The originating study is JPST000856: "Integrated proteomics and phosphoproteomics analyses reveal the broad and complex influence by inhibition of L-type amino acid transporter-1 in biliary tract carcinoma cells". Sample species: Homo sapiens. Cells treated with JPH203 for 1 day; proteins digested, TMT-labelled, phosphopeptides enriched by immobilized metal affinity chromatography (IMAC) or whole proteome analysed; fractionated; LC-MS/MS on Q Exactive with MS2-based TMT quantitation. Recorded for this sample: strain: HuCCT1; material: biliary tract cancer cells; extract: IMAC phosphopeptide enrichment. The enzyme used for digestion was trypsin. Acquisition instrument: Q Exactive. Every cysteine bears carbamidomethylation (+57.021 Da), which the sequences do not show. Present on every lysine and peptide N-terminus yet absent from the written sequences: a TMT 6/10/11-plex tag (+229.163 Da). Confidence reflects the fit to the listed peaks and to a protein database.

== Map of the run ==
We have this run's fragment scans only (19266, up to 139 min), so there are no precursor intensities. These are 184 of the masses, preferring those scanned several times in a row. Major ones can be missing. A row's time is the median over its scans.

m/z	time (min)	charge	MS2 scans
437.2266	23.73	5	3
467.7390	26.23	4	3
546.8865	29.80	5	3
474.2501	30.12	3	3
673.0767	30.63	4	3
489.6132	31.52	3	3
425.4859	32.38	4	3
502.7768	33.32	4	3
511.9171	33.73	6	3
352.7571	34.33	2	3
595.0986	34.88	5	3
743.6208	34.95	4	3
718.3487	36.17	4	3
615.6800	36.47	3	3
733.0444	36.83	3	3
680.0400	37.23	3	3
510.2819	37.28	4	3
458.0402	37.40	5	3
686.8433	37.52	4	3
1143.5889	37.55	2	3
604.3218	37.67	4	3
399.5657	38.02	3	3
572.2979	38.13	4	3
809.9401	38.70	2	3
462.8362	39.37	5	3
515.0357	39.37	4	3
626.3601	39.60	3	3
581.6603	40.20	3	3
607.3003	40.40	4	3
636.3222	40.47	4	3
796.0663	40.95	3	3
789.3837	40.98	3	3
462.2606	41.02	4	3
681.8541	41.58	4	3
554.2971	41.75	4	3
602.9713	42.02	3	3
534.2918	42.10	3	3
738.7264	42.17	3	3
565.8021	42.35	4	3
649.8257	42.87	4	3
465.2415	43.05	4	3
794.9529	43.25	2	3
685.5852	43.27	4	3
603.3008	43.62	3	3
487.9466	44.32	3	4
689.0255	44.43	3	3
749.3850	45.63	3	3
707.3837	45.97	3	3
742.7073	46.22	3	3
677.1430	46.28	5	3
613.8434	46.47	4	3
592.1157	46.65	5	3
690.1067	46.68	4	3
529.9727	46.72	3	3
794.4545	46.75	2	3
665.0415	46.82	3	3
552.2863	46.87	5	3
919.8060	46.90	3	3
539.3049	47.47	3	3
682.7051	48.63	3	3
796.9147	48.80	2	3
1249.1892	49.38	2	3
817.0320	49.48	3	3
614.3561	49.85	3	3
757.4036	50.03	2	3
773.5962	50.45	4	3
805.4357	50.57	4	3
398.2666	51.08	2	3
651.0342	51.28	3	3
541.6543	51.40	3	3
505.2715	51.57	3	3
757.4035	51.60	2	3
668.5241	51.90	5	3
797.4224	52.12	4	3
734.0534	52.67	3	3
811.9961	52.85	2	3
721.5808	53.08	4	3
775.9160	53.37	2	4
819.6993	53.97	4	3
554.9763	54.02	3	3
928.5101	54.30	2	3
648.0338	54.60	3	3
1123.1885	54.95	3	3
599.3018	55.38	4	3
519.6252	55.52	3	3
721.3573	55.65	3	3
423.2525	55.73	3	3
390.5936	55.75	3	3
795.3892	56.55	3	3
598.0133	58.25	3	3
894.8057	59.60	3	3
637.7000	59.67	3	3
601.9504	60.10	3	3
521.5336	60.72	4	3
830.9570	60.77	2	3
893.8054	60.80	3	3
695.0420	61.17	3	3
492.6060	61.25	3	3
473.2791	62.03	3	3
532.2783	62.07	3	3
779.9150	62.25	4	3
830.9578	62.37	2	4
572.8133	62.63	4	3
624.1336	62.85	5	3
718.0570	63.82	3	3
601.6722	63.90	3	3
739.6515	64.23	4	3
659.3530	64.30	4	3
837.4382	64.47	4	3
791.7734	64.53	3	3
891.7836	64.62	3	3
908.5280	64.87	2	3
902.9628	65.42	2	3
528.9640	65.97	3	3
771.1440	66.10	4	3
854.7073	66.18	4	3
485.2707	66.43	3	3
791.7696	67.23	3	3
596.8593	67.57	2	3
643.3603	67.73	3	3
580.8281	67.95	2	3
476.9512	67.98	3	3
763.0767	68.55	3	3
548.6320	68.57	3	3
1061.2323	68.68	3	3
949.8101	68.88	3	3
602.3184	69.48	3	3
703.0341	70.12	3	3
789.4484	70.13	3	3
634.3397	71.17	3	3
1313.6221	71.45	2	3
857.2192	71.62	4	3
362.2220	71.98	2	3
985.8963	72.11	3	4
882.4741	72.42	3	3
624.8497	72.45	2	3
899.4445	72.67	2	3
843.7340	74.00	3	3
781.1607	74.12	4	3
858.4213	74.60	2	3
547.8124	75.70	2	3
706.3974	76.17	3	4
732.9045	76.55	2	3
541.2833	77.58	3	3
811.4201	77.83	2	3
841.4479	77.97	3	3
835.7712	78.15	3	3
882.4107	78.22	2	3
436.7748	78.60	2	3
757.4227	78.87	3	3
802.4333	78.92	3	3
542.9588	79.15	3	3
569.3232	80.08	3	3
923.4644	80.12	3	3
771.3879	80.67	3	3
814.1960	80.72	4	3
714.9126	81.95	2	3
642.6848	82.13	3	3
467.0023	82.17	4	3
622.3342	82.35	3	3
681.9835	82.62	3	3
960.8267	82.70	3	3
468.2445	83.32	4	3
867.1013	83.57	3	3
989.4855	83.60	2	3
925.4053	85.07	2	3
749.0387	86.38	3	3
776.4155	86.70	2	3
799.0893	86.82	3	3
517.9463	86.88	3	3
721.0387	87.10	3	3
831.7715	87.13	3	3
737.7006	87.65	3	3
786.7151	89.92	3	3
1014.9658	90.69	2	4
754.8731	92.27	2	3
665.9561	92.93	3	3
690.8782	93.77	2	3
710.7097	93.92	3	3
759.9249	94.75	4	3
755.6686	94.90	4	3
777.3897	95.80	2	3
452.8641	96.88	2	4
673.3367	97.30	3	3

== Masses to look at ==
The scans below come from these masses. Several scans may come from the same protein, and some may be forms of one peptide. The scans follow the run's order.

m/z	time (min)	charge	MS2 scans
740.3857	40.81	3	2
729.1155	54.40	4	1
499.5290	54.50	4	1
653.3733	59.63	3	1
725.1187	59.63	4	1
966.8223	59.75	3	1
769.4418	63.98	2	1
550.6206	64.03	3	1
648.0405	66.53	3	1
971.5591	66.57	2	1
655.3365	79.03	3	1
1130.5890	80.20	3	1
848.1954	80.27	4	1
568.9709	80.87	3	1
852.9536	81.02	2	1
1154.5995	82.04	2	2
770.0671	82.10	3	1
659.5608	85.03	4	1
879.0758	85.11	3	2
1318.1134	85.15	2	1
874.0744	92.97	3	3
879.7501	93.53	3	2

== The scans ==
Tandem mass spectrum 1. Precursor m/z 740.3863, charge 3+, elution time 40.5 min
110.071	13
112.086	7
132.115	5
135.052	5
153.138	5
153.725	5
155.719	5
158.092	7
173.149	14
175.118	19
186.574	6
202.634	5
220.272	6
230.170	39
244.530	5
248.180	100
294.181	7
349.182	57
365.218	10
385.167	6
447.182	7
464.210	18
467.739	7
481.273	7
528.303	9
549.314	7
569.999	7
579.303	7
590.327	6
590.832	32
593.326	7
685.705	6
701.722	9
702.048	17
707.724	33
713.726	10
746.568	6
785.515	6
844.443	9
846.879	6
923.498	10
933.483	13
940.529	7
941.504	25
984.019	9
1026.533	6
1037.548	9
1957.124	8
Possible sequences: no reliable match

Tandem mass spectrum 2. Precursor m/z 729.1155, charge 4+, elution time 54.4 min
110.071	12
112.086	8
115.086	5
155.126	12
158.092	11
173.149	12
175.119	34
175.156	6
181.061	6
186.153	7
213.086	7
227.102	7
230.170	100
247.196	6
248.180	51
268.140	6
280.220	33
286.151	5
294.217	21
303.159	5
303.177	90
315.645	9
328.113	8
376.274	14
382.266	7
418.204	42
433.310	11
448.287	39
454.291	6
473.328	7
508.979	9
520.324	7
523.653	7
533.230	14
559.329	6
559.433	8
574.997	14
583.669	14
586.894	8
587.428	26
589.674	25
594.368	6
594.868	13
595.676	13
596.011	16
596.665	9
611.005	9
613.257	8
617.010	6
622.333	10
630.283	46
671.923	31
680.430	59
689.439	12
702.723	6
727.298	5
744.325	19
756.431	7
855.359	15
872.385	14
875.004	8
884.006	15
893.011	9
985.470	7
Possible sequences:
- KPMKTS[Phospho]PEM[Oxidation]DIQNPDDGAR (confidence 0.85)
- KPMKT[Phospho]SPEM[Oxidation]DIQNPDDGAR (confidence 0.15)
These differ only in where the modification sits.
Peak assignments (best match): 112.086 (immonium R-NH3) | 158.092 (y1-NH3) | 175.119 (y1) | 230.170 (whole tag) | 286.151 (y3-NH3) | 294.217 (b1^2+) | 303.177 (y3) | 315.645 (y6^2+) | 328.113 (int(PDD)) | 418.204 (y4) | 533.230 (y5) | 559.433 (a1) | 586.894 (b4^2+) | 587.428 (b1) | 613.257 (y6-NH3) | 630.283 (y6) | 671.923 (b6-H3PO4^2+) | 727.298 (y7-NH3) | 744.325 (y7) | 855.359 (y8-NH3) | 872.385 (y8) | 985.470 (y9)

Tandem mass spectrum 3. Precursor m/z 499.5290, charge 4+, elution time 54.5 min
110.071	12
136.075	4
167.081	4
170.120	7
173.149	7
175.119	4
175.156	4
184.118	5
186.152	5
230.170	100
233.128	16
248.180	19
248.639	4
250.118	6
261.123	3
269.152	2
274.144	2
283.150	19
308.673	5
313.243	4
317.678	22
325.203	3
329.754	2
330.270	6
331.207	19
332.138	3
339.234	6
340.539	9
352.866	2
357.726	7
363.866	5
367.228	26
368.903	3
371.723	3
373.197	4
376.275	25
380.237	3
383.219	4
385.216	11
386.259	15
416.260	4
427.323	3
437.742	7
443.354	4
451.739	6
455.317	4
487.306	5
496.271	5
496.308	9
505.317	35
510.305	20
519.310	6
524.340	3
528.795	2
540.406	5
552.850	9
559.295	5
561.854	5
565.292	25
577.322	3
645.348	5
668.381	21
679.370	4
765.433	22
Possible sequences:
- HES[Phospho]PKIPYEK (confidence 0.99)
Peak assignments: 110.071 (immonium H) | 136.075 (immonium Y) | 184.118 (b1^2+) | 230.170 (whole tag) | 248.639 (b2^2+) | 283.150 (b3-H3PO4^2+) | 332.138 (b3^2+) | 339.234 (a1) | 367.228 (b1) | 373.197 (b5^3+) | 376.275 (y1) | 383.219 (y4^2+) | 487.306 (y2-H2O) | 496.271 (b2) | 505.317 (y2) | 510.305 (b5-H3PO4^2+) | 559.295 (b5^2+) | 565.292 (b3-H3PO4) | 668.381 (y3) | 765.433 (y4)

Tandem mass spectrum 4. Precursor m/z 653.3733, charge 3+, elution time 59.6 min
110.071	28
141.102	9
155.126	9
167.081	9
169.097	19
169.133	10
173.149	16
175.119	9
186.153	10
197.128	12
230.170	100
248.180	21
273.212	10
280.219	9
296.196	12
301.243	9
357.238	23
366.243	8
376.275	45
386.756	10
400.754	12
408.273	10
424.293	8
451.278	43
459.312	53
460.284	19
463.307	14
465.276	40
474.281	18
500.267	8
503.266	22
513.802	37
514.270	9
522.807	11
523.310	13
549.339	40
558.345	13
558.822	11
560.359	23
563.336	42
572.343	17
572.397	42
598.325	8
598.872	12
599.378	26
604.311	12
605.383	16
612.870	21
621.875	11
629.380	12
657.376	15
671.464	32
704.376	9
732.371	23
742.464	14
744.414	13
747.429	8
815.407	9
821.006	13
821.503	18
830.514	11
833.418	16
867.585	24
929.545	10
Possible sequences:
- GKSS[Phospho]EPVVIM[Oxidation]K (confidence 0.60)
- GKS[Phospho]SEPVVIM[Oxidation]K (confidence 0.35)
These differ only in where the modification sits.
Peak assignments (best match): 230.170 (whole tag) | 296.196 (int(PVV)) | 357.238 (b3-H2O^2+) | 366.243 (b3^2+) | 376.275 (y1) | 400.754 (b4-H3PO4^2+) | 459.312 (y2-CH4SO) | 465.276 (b5-H3PO4^2+) | 513.802 (b6-H3PO4^2+) | 514.270 (b5^2+) | 523.310 (y2) | 563.336 (b7-H3PO4^2+) | 572.397 (y3-CH4SO) | 612.870 (b8-H3PO4^2+) | 671.464 (y4-CH4SO) | 867.585 (y6-CH4SO) | 929.545 (b5-H3PO4)

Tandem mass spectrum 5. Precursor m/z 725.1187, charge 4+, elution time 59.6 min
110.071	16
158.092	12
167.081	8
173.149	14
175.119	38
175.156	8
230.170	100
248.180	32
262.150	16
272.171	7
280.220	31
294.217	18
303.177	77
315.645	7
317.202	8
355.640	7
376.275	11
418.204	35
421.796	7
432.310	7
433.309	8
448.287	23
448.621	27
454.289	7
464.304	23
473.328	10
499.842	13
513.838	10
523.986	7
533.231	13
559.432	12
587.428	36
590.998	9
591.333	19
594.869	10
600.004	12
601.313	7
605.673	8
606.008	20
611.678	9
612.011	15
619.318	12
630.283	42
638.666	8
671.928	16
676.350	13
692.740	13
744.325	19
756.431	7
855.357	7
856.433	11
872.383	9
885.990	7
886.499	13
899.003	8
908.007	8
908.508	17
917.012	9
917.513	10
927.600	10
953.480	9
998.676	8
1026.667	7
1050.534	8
Compared with scan 2, this peptide measures about 15.99 Da lighter. Shared peaks include that scan's y1, y3, y4, y5, y6, y6^2+, y7 and y8.
Possible sequences:
- KPMKTS[Phospho]PEMDIQNPDDGAR (confidence 0.80)
- KPMKT[Phospho]SPEMDIQNPDDGAR (confidence 0.15)
These differ only in where the modification sits.
Peak assignments (best match): 158.092 (y1-NH3) | 175.119 (y1) | 230.170 (whole tag) | 294.217 (b1^2+) | 303.177 (y3) | 315.645 (y6^2+) | 418.204 (y4) | 533.231 (y5) | 559.432 (a1) | 587.428 (b1) | 630.283 (y6) | 671.928 (b6-H3PO4^2+) | 744.325 (y7) | 855.357 (y8-NH3) | 872.383 (y8) | 908.007 (b10-H3PO4^2+) | 908.508 (b10-H3PO4^2+ isotope)

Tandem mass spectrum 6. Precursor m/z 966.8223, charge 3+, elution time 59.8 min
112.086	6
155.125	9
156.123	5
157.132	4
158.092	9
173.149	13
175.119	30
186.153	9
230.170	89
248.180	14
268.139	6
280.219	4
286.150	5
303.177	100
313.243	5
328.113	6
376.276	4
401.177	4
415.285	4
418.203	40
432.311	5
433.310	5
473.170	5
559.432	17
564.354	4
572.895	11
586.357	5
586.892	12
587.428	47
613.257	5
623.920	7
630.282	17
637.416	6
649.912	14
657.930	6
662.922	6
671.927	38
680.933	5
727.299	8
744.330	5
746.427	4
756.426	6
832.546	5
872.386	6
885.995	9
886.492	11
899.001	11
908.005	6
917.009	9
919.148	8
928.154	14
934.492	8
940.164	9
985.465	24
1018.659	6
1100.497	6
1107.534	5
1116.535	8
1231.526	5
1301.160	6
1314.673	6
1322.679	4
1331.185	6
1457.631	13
Possible sequences:
- KPMKTS[Phospho]PEMDIQNPDDGAR isolated at M+1 (confidence 0.99)
Peak assignments: 112.086 (immonium R-NH3) | 158.092 (y1-NH3) | 175.119 (y1) | 230.170 (whole tag) | 286.150 (y3-NH3) | 303.177 (y3) | 328.113 (int(PDD)) | 401.177 (y4-NH3) | 418.203 (y4) | 473.170 (int(PEMD)) | 559.432 (a1) | 586.357 (int(PMK)) | 586.892 (b4^2+) | 587.428 (b1) | 613.257 (y6-NH3) | 630.282 (y6) | 637.416 (b5^2+) | 671.927 (b6-H3PO4^2+) | 727.299 (y7-NH3) | 744.330 (y7) | 872.386 (y8) | 908.005 (b10-H3PO4^2+) | 985.465 (y9) | 1100.497 (y10) | 1231.526 (y11) | 1457.631 (y13)

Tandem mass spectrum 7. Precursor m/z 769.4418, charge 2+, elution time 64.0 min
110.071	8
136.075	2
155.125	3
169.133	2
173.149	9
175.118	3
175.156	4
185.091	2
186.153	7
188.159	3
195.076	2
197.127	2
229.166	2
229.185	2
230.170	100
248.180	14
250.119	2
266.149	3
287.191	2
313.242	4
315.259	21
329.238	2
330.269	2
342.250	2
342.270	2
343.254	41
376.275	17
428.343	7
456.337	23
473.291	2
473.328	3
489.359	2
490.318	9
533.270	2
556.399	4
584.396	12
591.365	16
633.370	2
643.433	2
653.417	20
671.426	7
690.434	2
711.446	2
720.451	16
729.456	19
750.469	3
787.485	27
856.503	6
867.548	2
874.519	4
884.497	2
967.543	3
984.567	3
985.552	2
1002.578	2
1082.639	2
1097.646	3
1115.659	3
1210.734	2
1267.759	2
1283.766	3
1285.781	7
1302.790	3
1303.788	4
Possible sequences:
- LIQS[Phospho]PVTNK (confidence 0.99)
Peak assignments: 169.133 (int(PV-CO)) | 197.127 (int(PV)) | 230.170 (whole tag) | 315.259 (a1) | 343.254 (b1) | 376.275 (y1) | 428.343 (a2) | 456.337 (b2) | 473.291 (y2-NH3) | 490.318 (y2) | 556.399 (a3) | 584.396 (b3) | 591.365 (y3) | 653.417 (b4-H3PO4) | 690.434 (y4) | 720.451 (precursor-H3PO4^2+) | 750.469 (b5-H3PO4) | 787.485 (y5) | 856.503 (y6-H3PO4) | 984.567 (y7-H3PO4) | 1097.646 (y8-H3PO4)

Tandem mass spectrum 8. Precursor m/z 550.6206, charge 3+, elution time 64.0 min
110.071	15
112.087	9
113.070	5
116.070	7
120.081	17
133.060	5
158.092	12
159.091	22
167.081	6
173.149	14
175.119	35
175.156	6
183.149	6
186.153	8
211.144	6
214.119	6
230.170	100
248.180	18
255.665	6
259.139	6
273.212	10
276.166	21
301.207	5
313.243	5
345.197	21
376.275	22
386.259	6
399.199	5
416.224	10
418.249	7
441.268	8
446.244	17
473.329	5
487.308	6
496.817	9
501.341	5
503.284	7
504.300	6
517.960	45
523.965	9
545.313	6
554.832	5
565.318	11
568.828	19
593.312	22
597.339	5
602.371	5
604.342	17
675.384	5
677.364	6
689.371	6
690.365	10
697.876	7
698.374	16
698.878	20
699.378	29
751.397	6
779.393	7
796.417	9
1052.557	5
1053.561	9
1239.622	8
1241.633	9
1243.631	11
Possible sequences:
- DTFWKGT[Phospho]TR (confidence 0.98)
Peak assignments: 112.087 (immonium R-NH3) | 120.081 (immonium F) | 158.092 (y1-NH3) | 159.091 (immonium W) | 175.119 (y1) | 230.170 (whole tag) | 259.139 (y2-NH3) | 276.166 (y2) | 345.197 (b1) | 416.224 (y4-H3PO4) | 418.249 (a2) | 446.244 (b2) | 517.960 (precursor-H3PO4^3+) | 565.318 (a3) | 568.828 (b5^2+) | 593.312 (b3) | 597.339 (b6^2+) | 604.342 (y8-H3PO4^2+) | 751.397 (a4) | 779.393 (b4)

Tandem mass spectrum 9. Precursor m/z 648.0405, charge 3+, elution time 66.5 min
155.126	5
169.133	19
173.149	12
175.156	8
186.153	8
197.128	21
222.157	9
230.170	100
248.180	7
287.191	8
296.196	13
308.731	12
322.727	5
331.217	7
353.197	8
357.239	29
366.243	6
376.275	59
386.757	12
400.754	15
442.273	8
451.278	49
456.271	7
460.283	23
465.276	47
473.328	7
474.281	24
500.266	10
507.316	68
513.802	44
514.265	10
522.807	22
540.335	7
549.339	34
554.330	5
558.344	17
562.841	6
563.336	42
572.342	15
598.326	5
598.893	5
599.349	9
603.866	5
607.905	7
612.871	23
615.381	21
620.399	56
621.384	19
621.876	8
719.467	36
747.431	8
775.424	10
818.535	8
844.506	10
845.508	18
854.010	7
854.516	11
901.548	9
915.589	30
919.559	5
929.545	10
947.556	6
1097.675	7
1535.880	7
Possible sequences:
- GKSS[Phospho]EPVVIMK (confidence 0.50)
- GKS[Phospho]SEPVVIMK (confidence 0.45)
These differ only in where the modification sits.
Peak assignments (best match): 169.133 (int(PV-CO)) | 197.128 (int(PV)) | 230.170 (whole tag) | 287.191 (b1) | 296.196 (int(PVV)) | 322.727 (b2^2+) | 357.239 (b3-H2O^2+) | 366.243 (b3^2+) | 376.275 (y1) | 400.754 (b4-H3PO4^2+) | 465.276 (b5-H3PO4^2+) | 507.316 (y2) | 513.802 (b6-H3PO4^2+) | 514.265 (b5^2+) | 563.336 (b7-H3PO4^2+) | 612.871 (b8-H3PO4^2+) | 615.381 (precursor-H3PO4^3+) | 620.399 (y3) | 719.467 (y4) | 818.535 (y5) | 915.589 (y6) | 929.545 (b5-H3PO4)

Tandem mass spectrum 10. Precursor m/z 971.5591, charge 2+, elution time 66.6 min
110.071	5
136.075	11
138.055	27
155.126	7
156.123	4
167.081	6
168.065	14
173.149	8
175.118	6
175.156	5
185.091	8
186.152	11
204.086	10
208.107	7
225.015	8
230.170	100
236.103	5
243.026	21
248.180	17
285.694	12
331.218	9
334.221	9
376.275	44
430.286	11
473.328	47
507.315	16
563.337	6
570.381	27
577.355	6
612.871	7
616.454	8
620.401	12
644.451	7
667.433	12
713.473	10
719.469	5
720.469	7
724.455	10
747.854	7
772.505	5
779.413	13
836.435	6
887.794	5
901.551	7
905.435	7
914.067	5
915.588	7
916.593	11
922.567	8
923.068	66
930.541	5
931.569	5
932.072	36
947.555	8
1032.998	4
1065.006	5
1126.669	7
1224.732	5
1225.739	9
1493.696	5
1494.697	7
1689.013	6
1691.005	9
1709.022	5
Possible sequences:
- GKS[Phospho]SEPVVIMK (confidence 0.55)
- GKSS[Phospho]EPVVIMK (confidence 0.45)
These differ only in where the modification sits.
Peak assignments (best match): 230.170 (whole tag) | 376.275 (y1) | 507.315 (y2) | 563.337 (b7-H3PO4^2+) | 612.871 (b8-H3PO4^2+) | 616.454 (a2) | 620.401 (y3) | 644.451 (b2) | 713.473 (b3-H3PO4) | 719.469 (y4) | 915.588 (y6) | 922.567 (precursor-H3PO4^2+) | 1224.732 (b8-H3PO4)

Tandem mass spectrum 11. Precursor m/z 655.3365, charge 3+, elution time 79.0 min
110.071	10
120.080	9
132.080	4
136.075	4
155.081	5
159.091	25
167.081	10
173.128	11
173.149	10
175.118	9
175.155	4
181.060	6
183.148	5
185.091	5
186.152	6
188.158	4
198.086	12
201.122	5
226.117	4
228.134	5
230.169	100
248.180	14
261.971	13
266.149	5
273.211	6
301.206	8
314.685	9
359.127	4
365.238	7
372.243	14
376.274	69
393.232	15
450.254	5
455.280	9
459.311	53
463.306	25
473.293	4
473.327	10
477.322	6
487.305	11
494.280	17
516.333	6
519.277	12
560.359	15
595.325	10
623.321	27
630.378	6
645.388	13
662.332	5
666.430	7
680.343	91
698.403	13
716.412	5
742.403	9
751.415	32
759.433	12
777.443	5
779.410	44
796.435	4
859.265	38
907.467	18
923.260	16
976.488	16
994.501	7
Possible sequences:
- YTEGVQSLNWT[Phospho]K (confidence 0.98)
Peak assignments: 136.075 (immonium Y) | 159.091 (immonium W) | 173.128 (int(SL-CO)) | 201.122 (int(SL)) | 228.134 (int(VQ)) | 230.169 (whole tag) | 365.238 (a1) | 376.274 (y1) | 393.232 (b1) | 459.311 (y2-H3PO4) | 494.280 (b2) | 595.325 (a3) | 623.321 (b3) | 645.388 (y3-H3PO4) | 662.332 (b4-H2O) | 680.343 (b4) | 751.415 (a5) | 759.433 (y4-H3PO4) | 779.410 (b5) | 907.467 (b6) | 976.488 (b7-H2O) | 994.501 (b7)

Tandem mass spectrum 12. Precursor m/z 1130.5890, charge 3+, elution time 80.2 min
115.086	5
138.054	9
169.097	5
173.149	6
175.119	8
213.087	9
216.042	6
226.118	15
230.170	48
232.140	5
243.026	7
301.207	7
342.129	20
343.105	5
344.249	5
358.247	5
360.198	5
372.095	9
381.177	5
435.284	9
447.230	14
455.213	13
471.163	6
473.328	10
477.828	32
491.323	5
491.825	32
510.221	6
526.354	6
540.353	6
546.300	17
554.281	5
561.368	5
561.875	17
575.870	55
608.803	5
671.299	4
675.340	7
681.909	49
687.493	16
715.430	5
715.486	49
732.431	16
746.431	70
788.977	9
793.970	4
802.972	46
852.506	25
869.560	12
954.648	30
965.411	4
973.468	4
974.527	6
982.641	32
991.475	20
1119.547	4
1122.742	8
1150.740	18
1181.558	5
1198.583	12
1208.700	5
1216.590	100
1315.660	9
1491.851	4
Possible sequences:
- AGKPGLPAPDELVY[Phospho]QVPQSTQEVSGAGR (confidence 0.99)
Peak assignments: 169.097 (int(PA)) | 175.119 (y1) | 213.087 (int(PD)) | 216.042 (immonium Y(ph)) | 226.118 (int(PQ)) | 230.170 (whole tag) | 232.140 (y2) | 301.207 (b1) | 342.129 (int(PDE)) | 343.105 (int(VY[Phospho])) | 358.247 (b3^2+) | 360.198 (y4) | 372.095 (int(Y[Phospho]Q)) | 381.177 (int(PAPD)) | 435.284 (b5^2+) | 447.230 (y5) | 455.213 (int(PDEL)) | 471.163 (int(VY[Phospho]Q)) | 491.825 (b6^2+) | 510.221 (int(PAPDE)) | 540.353 (b7^2+) | 546.300 (y6) | 554.281 (int(PDELV)) | 575.870 (b8^2+) | 608.803 (y12^2+) | 671.299 (int(PQSTQE)) | 675.340 (y7) | 681.909 (b10^2+) | 687.493 (a3) | 715.486 (b3) | 746.431 (b11^2+) | 793.970 (b12-H2O^2+) | 802.972 (b12^2+) | 852.506 (b13^2+) | 869.560 (b5) | 954.648 (a6) | 973.468 (y10-H2O) | 982.641 (b6) | 991.475 (y10) | 1119.547 (y11) | 1122.742 (a8) | 1150.740 (b8) | 1198.583 (y12-H2O) | 1216.590 (y12) | 1315.660 (y13) | 1491.851 (b11)

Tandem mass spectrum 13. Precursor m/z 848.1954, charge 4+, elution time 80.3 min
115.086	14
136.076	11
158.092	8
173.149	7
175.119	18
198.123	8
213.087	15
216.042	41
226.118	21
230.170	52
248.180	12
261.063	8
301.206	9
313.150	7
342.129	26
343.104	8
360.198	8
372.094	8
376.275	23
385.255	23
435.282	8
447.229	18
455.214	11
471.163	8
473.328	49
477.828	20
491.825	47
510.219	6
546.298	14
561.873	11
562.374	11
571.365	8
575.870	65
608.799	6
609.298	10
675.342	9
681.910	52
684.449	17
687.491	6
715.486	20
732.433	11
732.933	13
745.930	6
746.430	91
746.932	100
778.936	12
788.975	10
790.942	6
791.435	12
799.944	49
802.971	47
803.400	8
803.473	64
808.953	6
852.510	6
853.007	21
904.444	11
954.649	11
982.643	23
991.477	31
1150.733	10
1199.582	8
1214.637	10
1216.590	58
Same neutral mass as scan 12, in a different charge state and at about the same time. Recurring here: that scan's y1, y4, y5, y6, y7, y10, y12 and y12^2+.
Possible sequences:
- AGKPGLPAPDELVY[Phospho]QVPQSTQEVSGAGR (confidence 0.99)
Peak assignments: 136.076 (immonium Y) | 158.092 (y1-NH3) | 175.119 (y1) | 198.123 (int(PQ-CO)) | 213.087 (int(PD)) | 216.042 (immonium Y(ph)) | 226.118 (int(PQ)) | 230.170 (whole tag) | 301.206 (b1) | 313.150 (int(PQS)) | 342.129 (int(PDE)) | 343.104 (int(VY[Phospho])) | 360.198 (y4) | 372.094 (int(Y[Phospho]Q)) | 435.282 (b5^2+) | 447.229 (y5) | 455.214 (int(PDEL)) | 471.163 (int(VY[Phospho]Q)) | 491.825 (b6^2+) | 510.219 (int(PAPDE)) | 546.298 (y6) | 575.870 (b8^2+) | 608.799 (y12^2+) | 675.342 (y7) | 681.910 (b10^2+) | 687.491 (a3) | 715.486 (b3) | 746.430 (b11^2+) | 746.932 (b11^2+ isotope) | 802.971 (b12^2+) | 803.400 (y8) | 803.473 (b12^2+ isotope) | 852.510 (b13^2+) | 904.444 (y9) | 954.649 (a6) | 982.643 (b6) | 991.477 (y10) | 1150.733 (b8) | 1216.590 (y12)

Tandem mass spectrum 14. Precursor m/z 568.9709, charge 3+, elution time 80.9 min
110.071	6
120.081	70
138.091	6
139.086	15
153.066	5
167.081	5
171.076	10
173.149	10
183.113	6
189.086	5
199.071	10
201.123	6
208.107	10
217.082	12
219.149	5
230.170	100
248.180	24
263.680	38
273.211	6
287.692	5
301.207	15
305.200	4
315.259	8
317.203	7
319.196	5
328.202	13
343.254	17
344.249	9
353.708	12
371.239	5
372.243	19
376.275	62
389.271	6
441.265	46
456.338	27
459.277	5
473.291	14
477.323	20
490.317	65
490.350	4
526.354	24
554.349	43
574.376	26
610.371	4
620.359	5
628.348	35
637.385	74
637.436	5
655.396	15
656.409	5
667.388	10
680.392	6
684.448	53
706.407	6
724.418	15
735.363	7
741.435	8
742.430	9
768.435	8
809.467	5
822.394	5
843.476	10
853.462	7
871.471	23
Possible sequences:
- AAS[Phospho]ITSEVFNK (confidence 0.95)
Peak assignments: 120.081 (immonium F) | 171.076 (int(TS-H2O)) | 189.086 (int(TS)) | 199.071 (int(SE-H2O)) | 217.082 (int(SE)) | 230.170 (whole tag) | 273.211 (a1) | 301.207 (b1) | 319.196 (y3^2+) | 344.249 (a2) | 372.243 (b2) | 376.275 (y1) | 441.265 (b3-H3PO4) | 473.291 (y2-NH3) | 490.317 (y2) | 554.349 (b4-H3PO4) | 620.359 (y3-NH3) | 637.385 (y3) | 655.396 (b5-H3PO4) | 735.363 (b5-H2O) | 742.430 (b6-H3PO4) | 822.394 (b6-H2O) | 871.471 (b7-H3PO4)

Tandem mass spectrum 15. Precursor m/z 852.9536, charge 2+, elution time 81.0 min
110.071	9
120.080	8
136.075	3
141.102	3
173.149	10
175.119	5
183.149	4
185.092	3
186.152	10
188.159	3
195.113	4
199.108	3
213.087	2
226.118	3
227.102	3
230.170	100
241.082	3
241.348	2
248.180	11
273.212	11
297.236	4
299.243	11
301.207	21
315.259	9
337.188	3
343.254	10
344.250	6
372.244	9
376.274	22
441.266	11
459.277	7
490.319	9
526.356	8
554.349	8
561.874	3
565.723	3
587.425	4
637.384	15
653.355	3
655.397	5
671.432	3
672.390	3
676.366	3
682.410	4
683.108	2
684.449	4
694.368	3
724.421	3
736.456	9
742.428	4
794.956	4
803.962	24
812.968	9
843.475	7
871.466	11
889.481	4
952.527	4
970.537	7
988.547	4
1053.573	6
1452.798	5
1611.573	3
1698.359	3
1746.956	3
Same neutral mass as scan 14, at another charge and at about the same time. Shared peaks include that scan's b1, b2, y1, y2 and y3.
Possible sequences:
- AAS[Phospho]ITSEVFNK (confidence 0.90)
- AASIT[Phospho]SEVFNK (confidence 0.10)
These differ only in where the modification sits.
Peak assignments (best match): 120.080 (immonium F) | 230.170 (whole tag) | 273.212 (a1) | 301.207 (b1) | 344.250 (a2) | 372.244 (b2) | 376.274 (y1) | 441.266 (b3-H3PO4) | 490.319 (y2) | 554.349 (b4-H3PO4) | 637.384 (y3) | 655.397 (b5-H3PO4) | 736.456 (y4) | 742.428 (b6-H3PO4) | 803.962 (precursor-H3PO4^2+) | 871.466 (b7-H3PO4) | 952.527 (y6) | 970.537 (b8-H3PO4) | 1053.573 (y7)

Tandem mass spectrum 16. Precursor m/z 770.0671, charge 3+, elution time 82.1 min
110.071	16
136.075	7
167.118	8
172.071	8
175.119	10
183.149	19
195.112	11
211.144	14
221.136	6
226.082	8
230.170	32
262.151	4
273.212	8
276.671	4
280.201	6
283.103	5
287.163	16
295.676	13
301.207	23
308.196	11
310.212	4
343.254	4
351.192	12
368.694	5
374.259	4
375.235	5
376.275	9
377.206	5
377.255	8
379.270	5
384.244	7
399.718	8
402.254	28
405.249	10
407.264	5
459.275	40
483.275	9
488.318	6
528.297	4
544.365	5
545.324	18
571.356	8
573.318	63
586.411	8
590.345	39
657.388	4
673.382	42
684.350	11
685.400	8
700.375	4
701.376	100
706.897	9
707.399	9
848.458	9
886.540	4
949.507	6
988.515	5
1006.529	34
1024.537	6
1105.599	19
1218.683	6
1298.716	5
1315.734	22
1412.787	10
Possible sequences:
- ATGNQPPPLVGTYNT[Phospho]LLSR (confidence 0.99)
Peak assignments: 136.075 (immonium Y) | 167.118 (int(PP-CO)) | 172.071 (int(GN)) | 175.119 (y1) | 183.149 (int(PL-CO)) | 195.112 (int(PP)) | 211.144 (int(PL)) | 230.170 (whole tag) | 262.151 (y2) | 273.212 (a1) | 301.207 (b1) | 308.196 (int(PPL)) | 310.212 (int(PLV)) | 374.259 (a2) | 375.235 (y3) | 384.244 (b2-H2O) | 402.254 (b2) | 405.249 (int(PPPL)) | 407.264 (int(PPLV)) | 459.275 (b3) | 488.318 (y4) | 545.324 (a4) | 571.356 (y5-H3PO4) | 573.318 (b4) | 673.382 (a5) | 684.350 (b5-NH3) | 685.400 (y6-H3PO4) | 701.376 (b5) | 706.897 (y13-H3PO4^2+) | 707.399 (y13-H3PO4^2+ isotope) | 848.458 (y7-H3PO4) | 949.507 (y8-H3PO4) | 1006.529 (y9-H3PO4) | 1218.683 (y11-H3PO4) | 1315.734 (y12-H3PO4) | 1412.787 (y13-H3PO4)

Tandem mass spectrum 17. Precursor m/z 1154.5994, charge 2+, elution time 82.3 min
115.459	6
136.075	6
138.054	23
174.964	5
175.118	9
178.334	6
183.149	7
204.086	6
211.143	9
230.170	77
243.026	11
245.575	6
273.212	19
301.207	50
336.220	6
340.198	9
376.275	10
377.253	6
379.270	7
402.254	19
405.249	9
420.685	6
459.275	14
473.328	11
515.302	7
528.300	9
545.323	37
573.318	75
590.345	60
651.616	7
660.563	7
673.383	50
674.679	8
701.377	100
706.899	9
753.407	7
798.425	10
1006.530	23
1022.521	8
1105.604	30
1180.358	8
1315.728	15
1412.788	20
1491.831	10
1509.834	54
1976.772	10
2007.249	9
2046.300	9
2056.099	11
Possible sequences:
- ATGNQPPPLVGTYNTLLS[Phospho]R (confidence 0.35)
- ATGNQPPPLVGT[Phospho]YNTLLSR (confidence 0.30)
- ATGNQPPPLVGTYNT[Phospho]LLSR (confidence 0.30)
These differ only in where the modification sits.
Peak assignments (best match): 136.075 (immonium Y) | 175.118 (y1) | 183.149 (int(PL-CO)) | 211.143 (int(PL)) | 230.170 (whole tag) | 273.212 (a1) | 301.207 (b1) | 402.254 (b2) | 405.249 (int(PPPL)) | 459.275 (b3) | 545.323 (a4) | 573.318 (b4) | 673.383 (a5) | 701.377 (b5) | 706.899 (y13-H3PO4^2+) | 798.425 (b6) | 1006.530 (y9-H3PO4) | 1315.728 (y12-H3PO4) | 1412.788 (y13-H3PO4) | 1509.834 (y14-H3PO4)

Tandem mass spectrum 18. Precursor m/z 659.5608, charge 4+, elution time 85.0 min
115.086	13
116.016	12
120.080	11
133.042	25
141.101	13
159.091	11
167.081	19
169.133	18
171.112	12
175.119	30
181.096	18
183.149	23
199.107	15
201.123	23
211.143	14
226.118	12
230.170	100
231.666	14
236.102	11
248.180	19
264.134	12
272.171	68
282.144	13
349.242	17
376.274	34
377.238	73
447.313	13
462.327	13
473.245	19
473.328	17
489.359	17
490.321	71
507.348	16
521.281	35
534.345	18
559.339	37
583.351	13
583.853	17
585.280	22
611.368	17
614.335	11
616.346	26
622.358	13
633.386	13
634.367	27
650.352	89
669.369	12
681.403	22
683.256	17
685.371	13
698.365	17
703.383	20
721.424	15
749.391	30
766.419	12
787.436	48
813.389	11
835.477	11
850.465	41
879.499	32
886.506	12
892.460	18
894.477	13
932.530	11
Possible sequences:
- FICVTPTTCSNTIDLPM[Oxidation]S[Phospho]PR (confidence 0.90)
Peak assignments: 120.080 (immonium F) | 133.042 (immonium C(cam)) | 175.119 (y1) | 230.170 (whole tag) | 272.171 (y2) | 349.242 (a1) | 377.238 (b1) | 462.327 (a2) | 490.321 (b2) | 585.280 (y5-H3PO4) | 622.358 (a3) | 650.352 (b3) | 683.256 (y5) | 698.365 (y6-H3PO4) | 813.389 (y7-H3PO4) | 850.465 (b5)

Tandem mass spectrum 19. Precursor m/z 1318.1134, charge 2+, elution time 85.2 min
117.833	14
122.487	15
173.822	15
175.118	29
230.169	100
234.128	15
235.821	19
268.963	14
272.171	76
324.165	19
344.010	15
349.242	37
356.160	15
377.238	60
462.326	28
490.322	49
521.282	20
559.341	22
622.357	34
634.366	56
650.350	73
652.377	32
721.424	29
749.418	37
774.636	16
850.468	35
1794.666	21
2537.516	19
Same neutral mass as scan 18, in a different charge state and at about the same time. Recurring here: scan 18's b1, b2, b3, b5, y1 and y2.
Possible sequences:
- FICVTPTTCSNTIDLPM[Oxidation]S[Phospho]PR (confidence 0.80)
- something unlisted (confidence 0.20)
Peak assignments: 175.118 (y1) | 230.169 (whole tag) | 272.171 (y2) | 349.242 (a1) | 377.238 (b1) | 462.326 (a2) | 490.322 (b2) | 622.357 (a3) | 650.350 (b3) | 721.424 (a4) | 749.418 (b4) | 850.468 (b5)

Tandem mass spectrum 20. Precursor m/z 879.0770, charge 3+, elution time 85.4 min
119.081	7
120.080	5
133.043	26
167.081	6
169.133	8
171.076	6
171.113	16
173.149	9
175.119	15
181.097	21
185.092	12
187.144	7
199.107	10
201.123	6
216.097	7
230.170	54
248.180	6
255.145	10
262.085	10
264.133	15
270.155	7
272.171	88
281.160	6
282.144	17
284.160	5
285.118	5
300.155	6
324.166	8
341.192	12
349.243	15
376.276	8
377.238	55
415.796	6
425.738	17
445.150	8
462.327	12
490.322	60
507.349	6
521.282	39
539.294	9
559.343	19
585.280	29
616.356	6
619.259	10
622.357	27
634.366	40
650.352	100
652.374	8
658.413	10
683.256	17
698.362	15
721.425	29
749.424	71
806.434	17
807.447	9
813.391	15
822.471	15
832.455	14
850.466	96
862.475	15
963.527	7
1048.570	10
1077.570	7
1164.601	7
Same neutral mass as scan 18, in a different charge state and at about the same time. Shared peaks include scan 18's b1, b2, b3, b5, y1, y2 and y5.
Possible sequences:
- FICVTPTTCSNTIDLPM[Oxidation]S[Phospho]PR (confidence 0.99)
Peak assignments: 120.080 (immonium F) | 133.043 (immonium C(cam)) | 171.113 (int(TP-CO)) | 175.119 (y1) | 181.097 (int(TP-H2O)) | 199.107 (int(TP)) | 201.123 (int(VT)) | 216.097 (int(NT)) | 230.170 (whole tag) | 255.145 (y2-NH3) | 262.085 (int(TC)) | 272.171 (y2) | 282.144 (int(TPT-H2O)) | 300.155 (int(TPT)) | 341.192 (y3-H3PO4) | 349.243 (a1) | 377.238 (b1) | 462.327 (a2) | 490.322 (b2) | 585.280 (y5-H3PO4) | 619.259 (y5-CH4SO) | 622.357 (a3) | 650.352 (b3) | 683.256 (y5) | 698.362 (y6-H3PO4) | 721.425 (a4) | 749.424 (b4) | 813.391 (y7-H3PO4) | 822.471 (a5) | 832.455 (b5-H2O) | 850.466 (b5) | 1048.570 (b7)

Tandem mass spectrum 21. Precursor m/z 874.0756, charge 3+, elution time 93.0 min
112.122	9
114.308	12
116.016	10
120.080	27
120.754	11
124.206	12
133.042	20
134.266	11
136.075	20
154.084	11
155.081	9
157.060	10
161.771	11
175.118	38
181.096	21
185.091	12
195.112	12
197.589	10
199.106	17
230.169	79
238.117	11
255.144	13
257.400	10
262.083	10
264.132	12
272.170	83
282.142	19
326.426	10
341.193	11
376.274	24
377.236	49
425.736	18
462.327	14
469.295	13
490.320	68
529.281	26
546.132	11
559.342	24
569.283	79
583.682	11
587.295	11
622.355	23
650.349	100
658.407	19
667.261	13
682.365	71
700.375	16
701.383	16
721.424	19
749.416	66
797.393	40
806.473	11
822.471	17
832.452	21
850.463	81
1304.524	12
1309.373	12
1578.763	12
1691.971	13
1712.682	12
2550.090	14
Possible sequences:
- FICVTPTTCSNTIDLPMS[Phospho]PR isolated at M+1 (confidence 0.99)
Peak assignments: 120.080 (immonium F) | 133.042 (immonium C(cam)) | 175.118 (y1) | 181.096 (int(TP-H2O)) | 199.106 (int(TP)) | 230.169 (whole tag) | 255.144 (y2-NH3) | 262.083 (int(TC)) | 272.170 (y2) | 341.193 (y3-H3PO4) | 377.236 (b1) | 462.327 (a2) | 490.320 (b2) | 569.283 (y5-H3PO4) | 622.355 (a3) | 650.349 (b3) | 667.261 (y5) | 682.365 (y6-H3PO4) | 721.424 (a4) | 749.416 (b4) | 797.393 (y7-H3PO4) | 822.471 (a5) | 832.452 (b5-H2O) | 850.463 (b5)

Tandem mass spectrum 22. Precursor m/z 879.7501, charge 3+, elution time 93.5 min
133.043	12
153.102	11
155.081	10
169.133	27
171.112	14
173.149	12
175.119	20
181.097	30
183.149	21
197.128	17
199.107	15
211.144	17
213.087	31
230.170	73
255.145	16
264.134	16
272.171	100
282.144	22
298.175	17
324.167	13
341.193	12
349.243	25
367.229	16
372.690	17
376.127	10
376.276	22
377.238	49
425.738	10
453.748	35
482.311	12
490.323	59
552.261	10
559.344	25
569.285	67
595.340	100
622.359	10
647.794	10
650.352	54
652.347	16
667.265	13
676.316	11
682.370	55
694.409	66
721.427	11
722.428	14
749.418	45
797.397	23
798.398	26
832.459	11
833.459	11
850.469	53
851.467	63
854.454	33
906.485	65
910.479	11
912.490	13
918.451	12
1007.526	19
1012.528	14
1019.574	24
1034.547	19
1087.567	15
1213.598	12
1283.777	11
Possible sequences:
- FICVTPTTCSNTIDLPM[Oxidation]S[Phospho]PR isolated at M+2 (confidence 0.85)
- something unlisted (confidence 0.15)
Peak assignments: 133.043 (immonium C(cam)) | 175.119 (y1) | 230.170 (whole tag) | 255.145 (y2-NH3) | 272.171 (y2) | 298.175 (int(VTP)) | 341.193 (y3-H3PO4) | 349.243 (a1) | 377.238 (b1) | 490.323 (b2) | 622.359 (a3) | 650.352 (b3) | 721.427 (a4) | 722.428 (a4 isotope) | 749.418 (b4) | 832.459 (b5-H2O) | 833.459 (b5-H2O isotope) | 850.469 (b5) | 851.467 (b5 isotope)

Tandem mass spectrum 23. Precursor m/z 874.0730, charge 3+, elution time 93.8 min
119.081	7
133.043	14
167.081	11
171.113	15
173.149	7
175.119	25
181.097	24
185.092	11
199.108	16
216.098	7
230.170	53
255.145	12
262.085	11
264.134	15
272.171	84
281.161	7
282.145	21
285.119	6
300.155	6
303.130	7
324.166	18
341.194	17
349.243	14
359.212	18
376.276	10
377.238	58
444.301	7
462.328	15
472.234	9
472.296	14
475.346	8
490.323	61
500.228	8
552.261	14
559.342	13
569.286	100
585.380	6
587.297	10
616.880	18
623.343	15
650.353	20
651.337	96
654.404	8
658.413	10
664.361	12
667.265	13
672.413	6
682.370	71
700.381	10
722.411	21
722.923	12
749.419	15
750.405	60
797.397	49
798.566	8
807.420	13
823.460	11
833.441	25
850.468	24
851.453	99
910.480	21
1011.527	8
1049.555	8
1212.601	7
Possible sequences:
- FICVTPTTCSNTIDLPMS[Phospho]PR isolated at M+1 (confidence 0.95)
Peak assignments: 133.043 (immonium C(cam)) | 171.113 (int(TP-CO)) | 175.119 (y1) | 181.097 (int(TP-H2O)) | 199.108 (int(TP)) | 216.098 (int(NT)) | 230.170 (whole tag) | 255.145 (y2-NH3) | 262.085 (int(TC)) | 272.171 (y2) | 282.145 (int(TPT-H2O)) | 285.119 (int(SNT-H2O)) | 300.155 (int(TPT)) | 303.130 (int(SNT)) | 341.194 (y3-H3PO4) | 349.243 (a1) | 377.238 (b1) | 462.328 (a2) | 472.234 (y4-H3PO4) | 490.323 (b2) | 569.286 (y5-H3PO4) | 650.353 (b3) | 667.265 (y5) | 682.370 (y6-H3PO4) | 749.419 (b4) | 797.397 (y7-H3PO4) | 850.468 (b5) | 910.480 (y8-H3PO4) | 1011.527 (y9-H3PO4) | 1212.601 (y11-H3PO4)

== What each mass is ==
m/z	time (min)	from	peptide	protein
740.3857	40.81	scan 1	not assigned	-
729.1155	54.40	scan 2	KPMKTS[Phospho]PEM[Oxidation]DIQNPDDGAR (site uncertain)	MKI67
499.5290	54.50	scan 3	HES[Phospho]PKIPYEK	SEC31A
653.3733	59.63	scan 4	GKSS[Phospho]EPVVIM[Oxidation]K (site uncertain)	MKI67
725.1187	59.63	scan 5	KPMKTS[Phospho]PEMDIQNPDDGAR (site uncertain)	MKI67
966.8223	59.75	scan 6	KPMKTS[Phospho]PEMDIQNPDDGAR isolated at M+1	MKI67
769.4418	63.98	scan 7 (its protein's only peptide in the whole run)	LIQS[Phospho]PVTNK	PIGW (rests on one peptide)
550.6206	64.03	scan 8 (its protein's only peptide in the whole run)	DTFWKGT[Phospho]TR	ILK (rests on one peptide)
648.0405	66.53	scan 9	GKSS[Phospho]EPVVIMK (site uncertain)	MKI67
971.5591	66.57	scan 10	GKS[Phospho]SEPVVIMK (site uncertain)	MKI67
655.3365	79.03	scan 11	YTEGVQSLNWT[Phospho]K	SUPT16H
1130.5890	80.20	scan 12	AGKPGLPAPDELVY[Phospho]QVPQSTQEVSGAGR	DCBLD2
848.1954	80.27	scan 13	AGKPGLPAPDELVY[Phospho]QVPQSTQEVSGAGR	DCBLD2
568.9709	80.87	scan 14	AAS[Phospho]ITSEVFNK	SUPT16H
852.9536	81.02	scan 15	AAS[Phospho]ITSEVFNK (site uncertain)	SUPT16H
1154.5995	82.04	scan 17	ATGNQPPPLVGTYNTLLS[Phospho]R (site uncertain)	DCBLD2
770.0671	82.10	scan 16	ATGNQPPPLVGTYNT[Phospho]LLSR	DCBLD2
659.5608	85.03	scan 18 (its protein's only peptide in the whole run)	FICVTPTTCSNTIDLPM[Oxidation]S[Phospho]PR	STAT3 (rests on one peptide)
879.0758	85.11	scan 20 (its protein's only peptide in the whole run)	FICVTPTTCSNTIDLPM[Oxidation]S[Phospho]PR	STAT3 (rests on one peptide)
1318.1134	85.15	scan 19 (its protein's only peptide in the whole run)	FICVTPTTCSNTIDLPM[Oxidation]S[Phospho]PR (uncertain)	STAT3, if the peptide is right (rests on one peptide)
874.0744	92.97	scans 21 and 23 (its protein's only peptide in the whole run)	FICVTPTTCSNTIDLPMS[Phospho]PR isolated at M+1	STAT3 (rests on one peptide)
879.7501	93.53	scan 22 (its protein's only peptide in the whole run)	FICVTPTTCSNTIDLPM[Oxidation]S[Phospho]PR isolated at M+2	STAT3 (rests on one peptide)

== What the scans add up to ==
- Scans 2, 4, 5, 6, 9 and 10: 2 peptides of Proliferation marker protein Ki-67 (MKI67, P46013). These scans cover residues 3039-3049 and 3123-3141 of its 3256 residues.
- Scans 11, 14 and 15: 2 peptides of FACT complex subunit SPT16 (SUPT16H, Q9Y5B9). These scans cover residues 186-196 and 893-904 of its 1047 residues.
- Scans 12, 13, 16 and 17: 2 peptides of Discoidin, CUB and LCCL domain-containing protein 2 (DCBLD2, Q96PD2). These scans cover residues 703-721 and 737-764 of its 775 residues.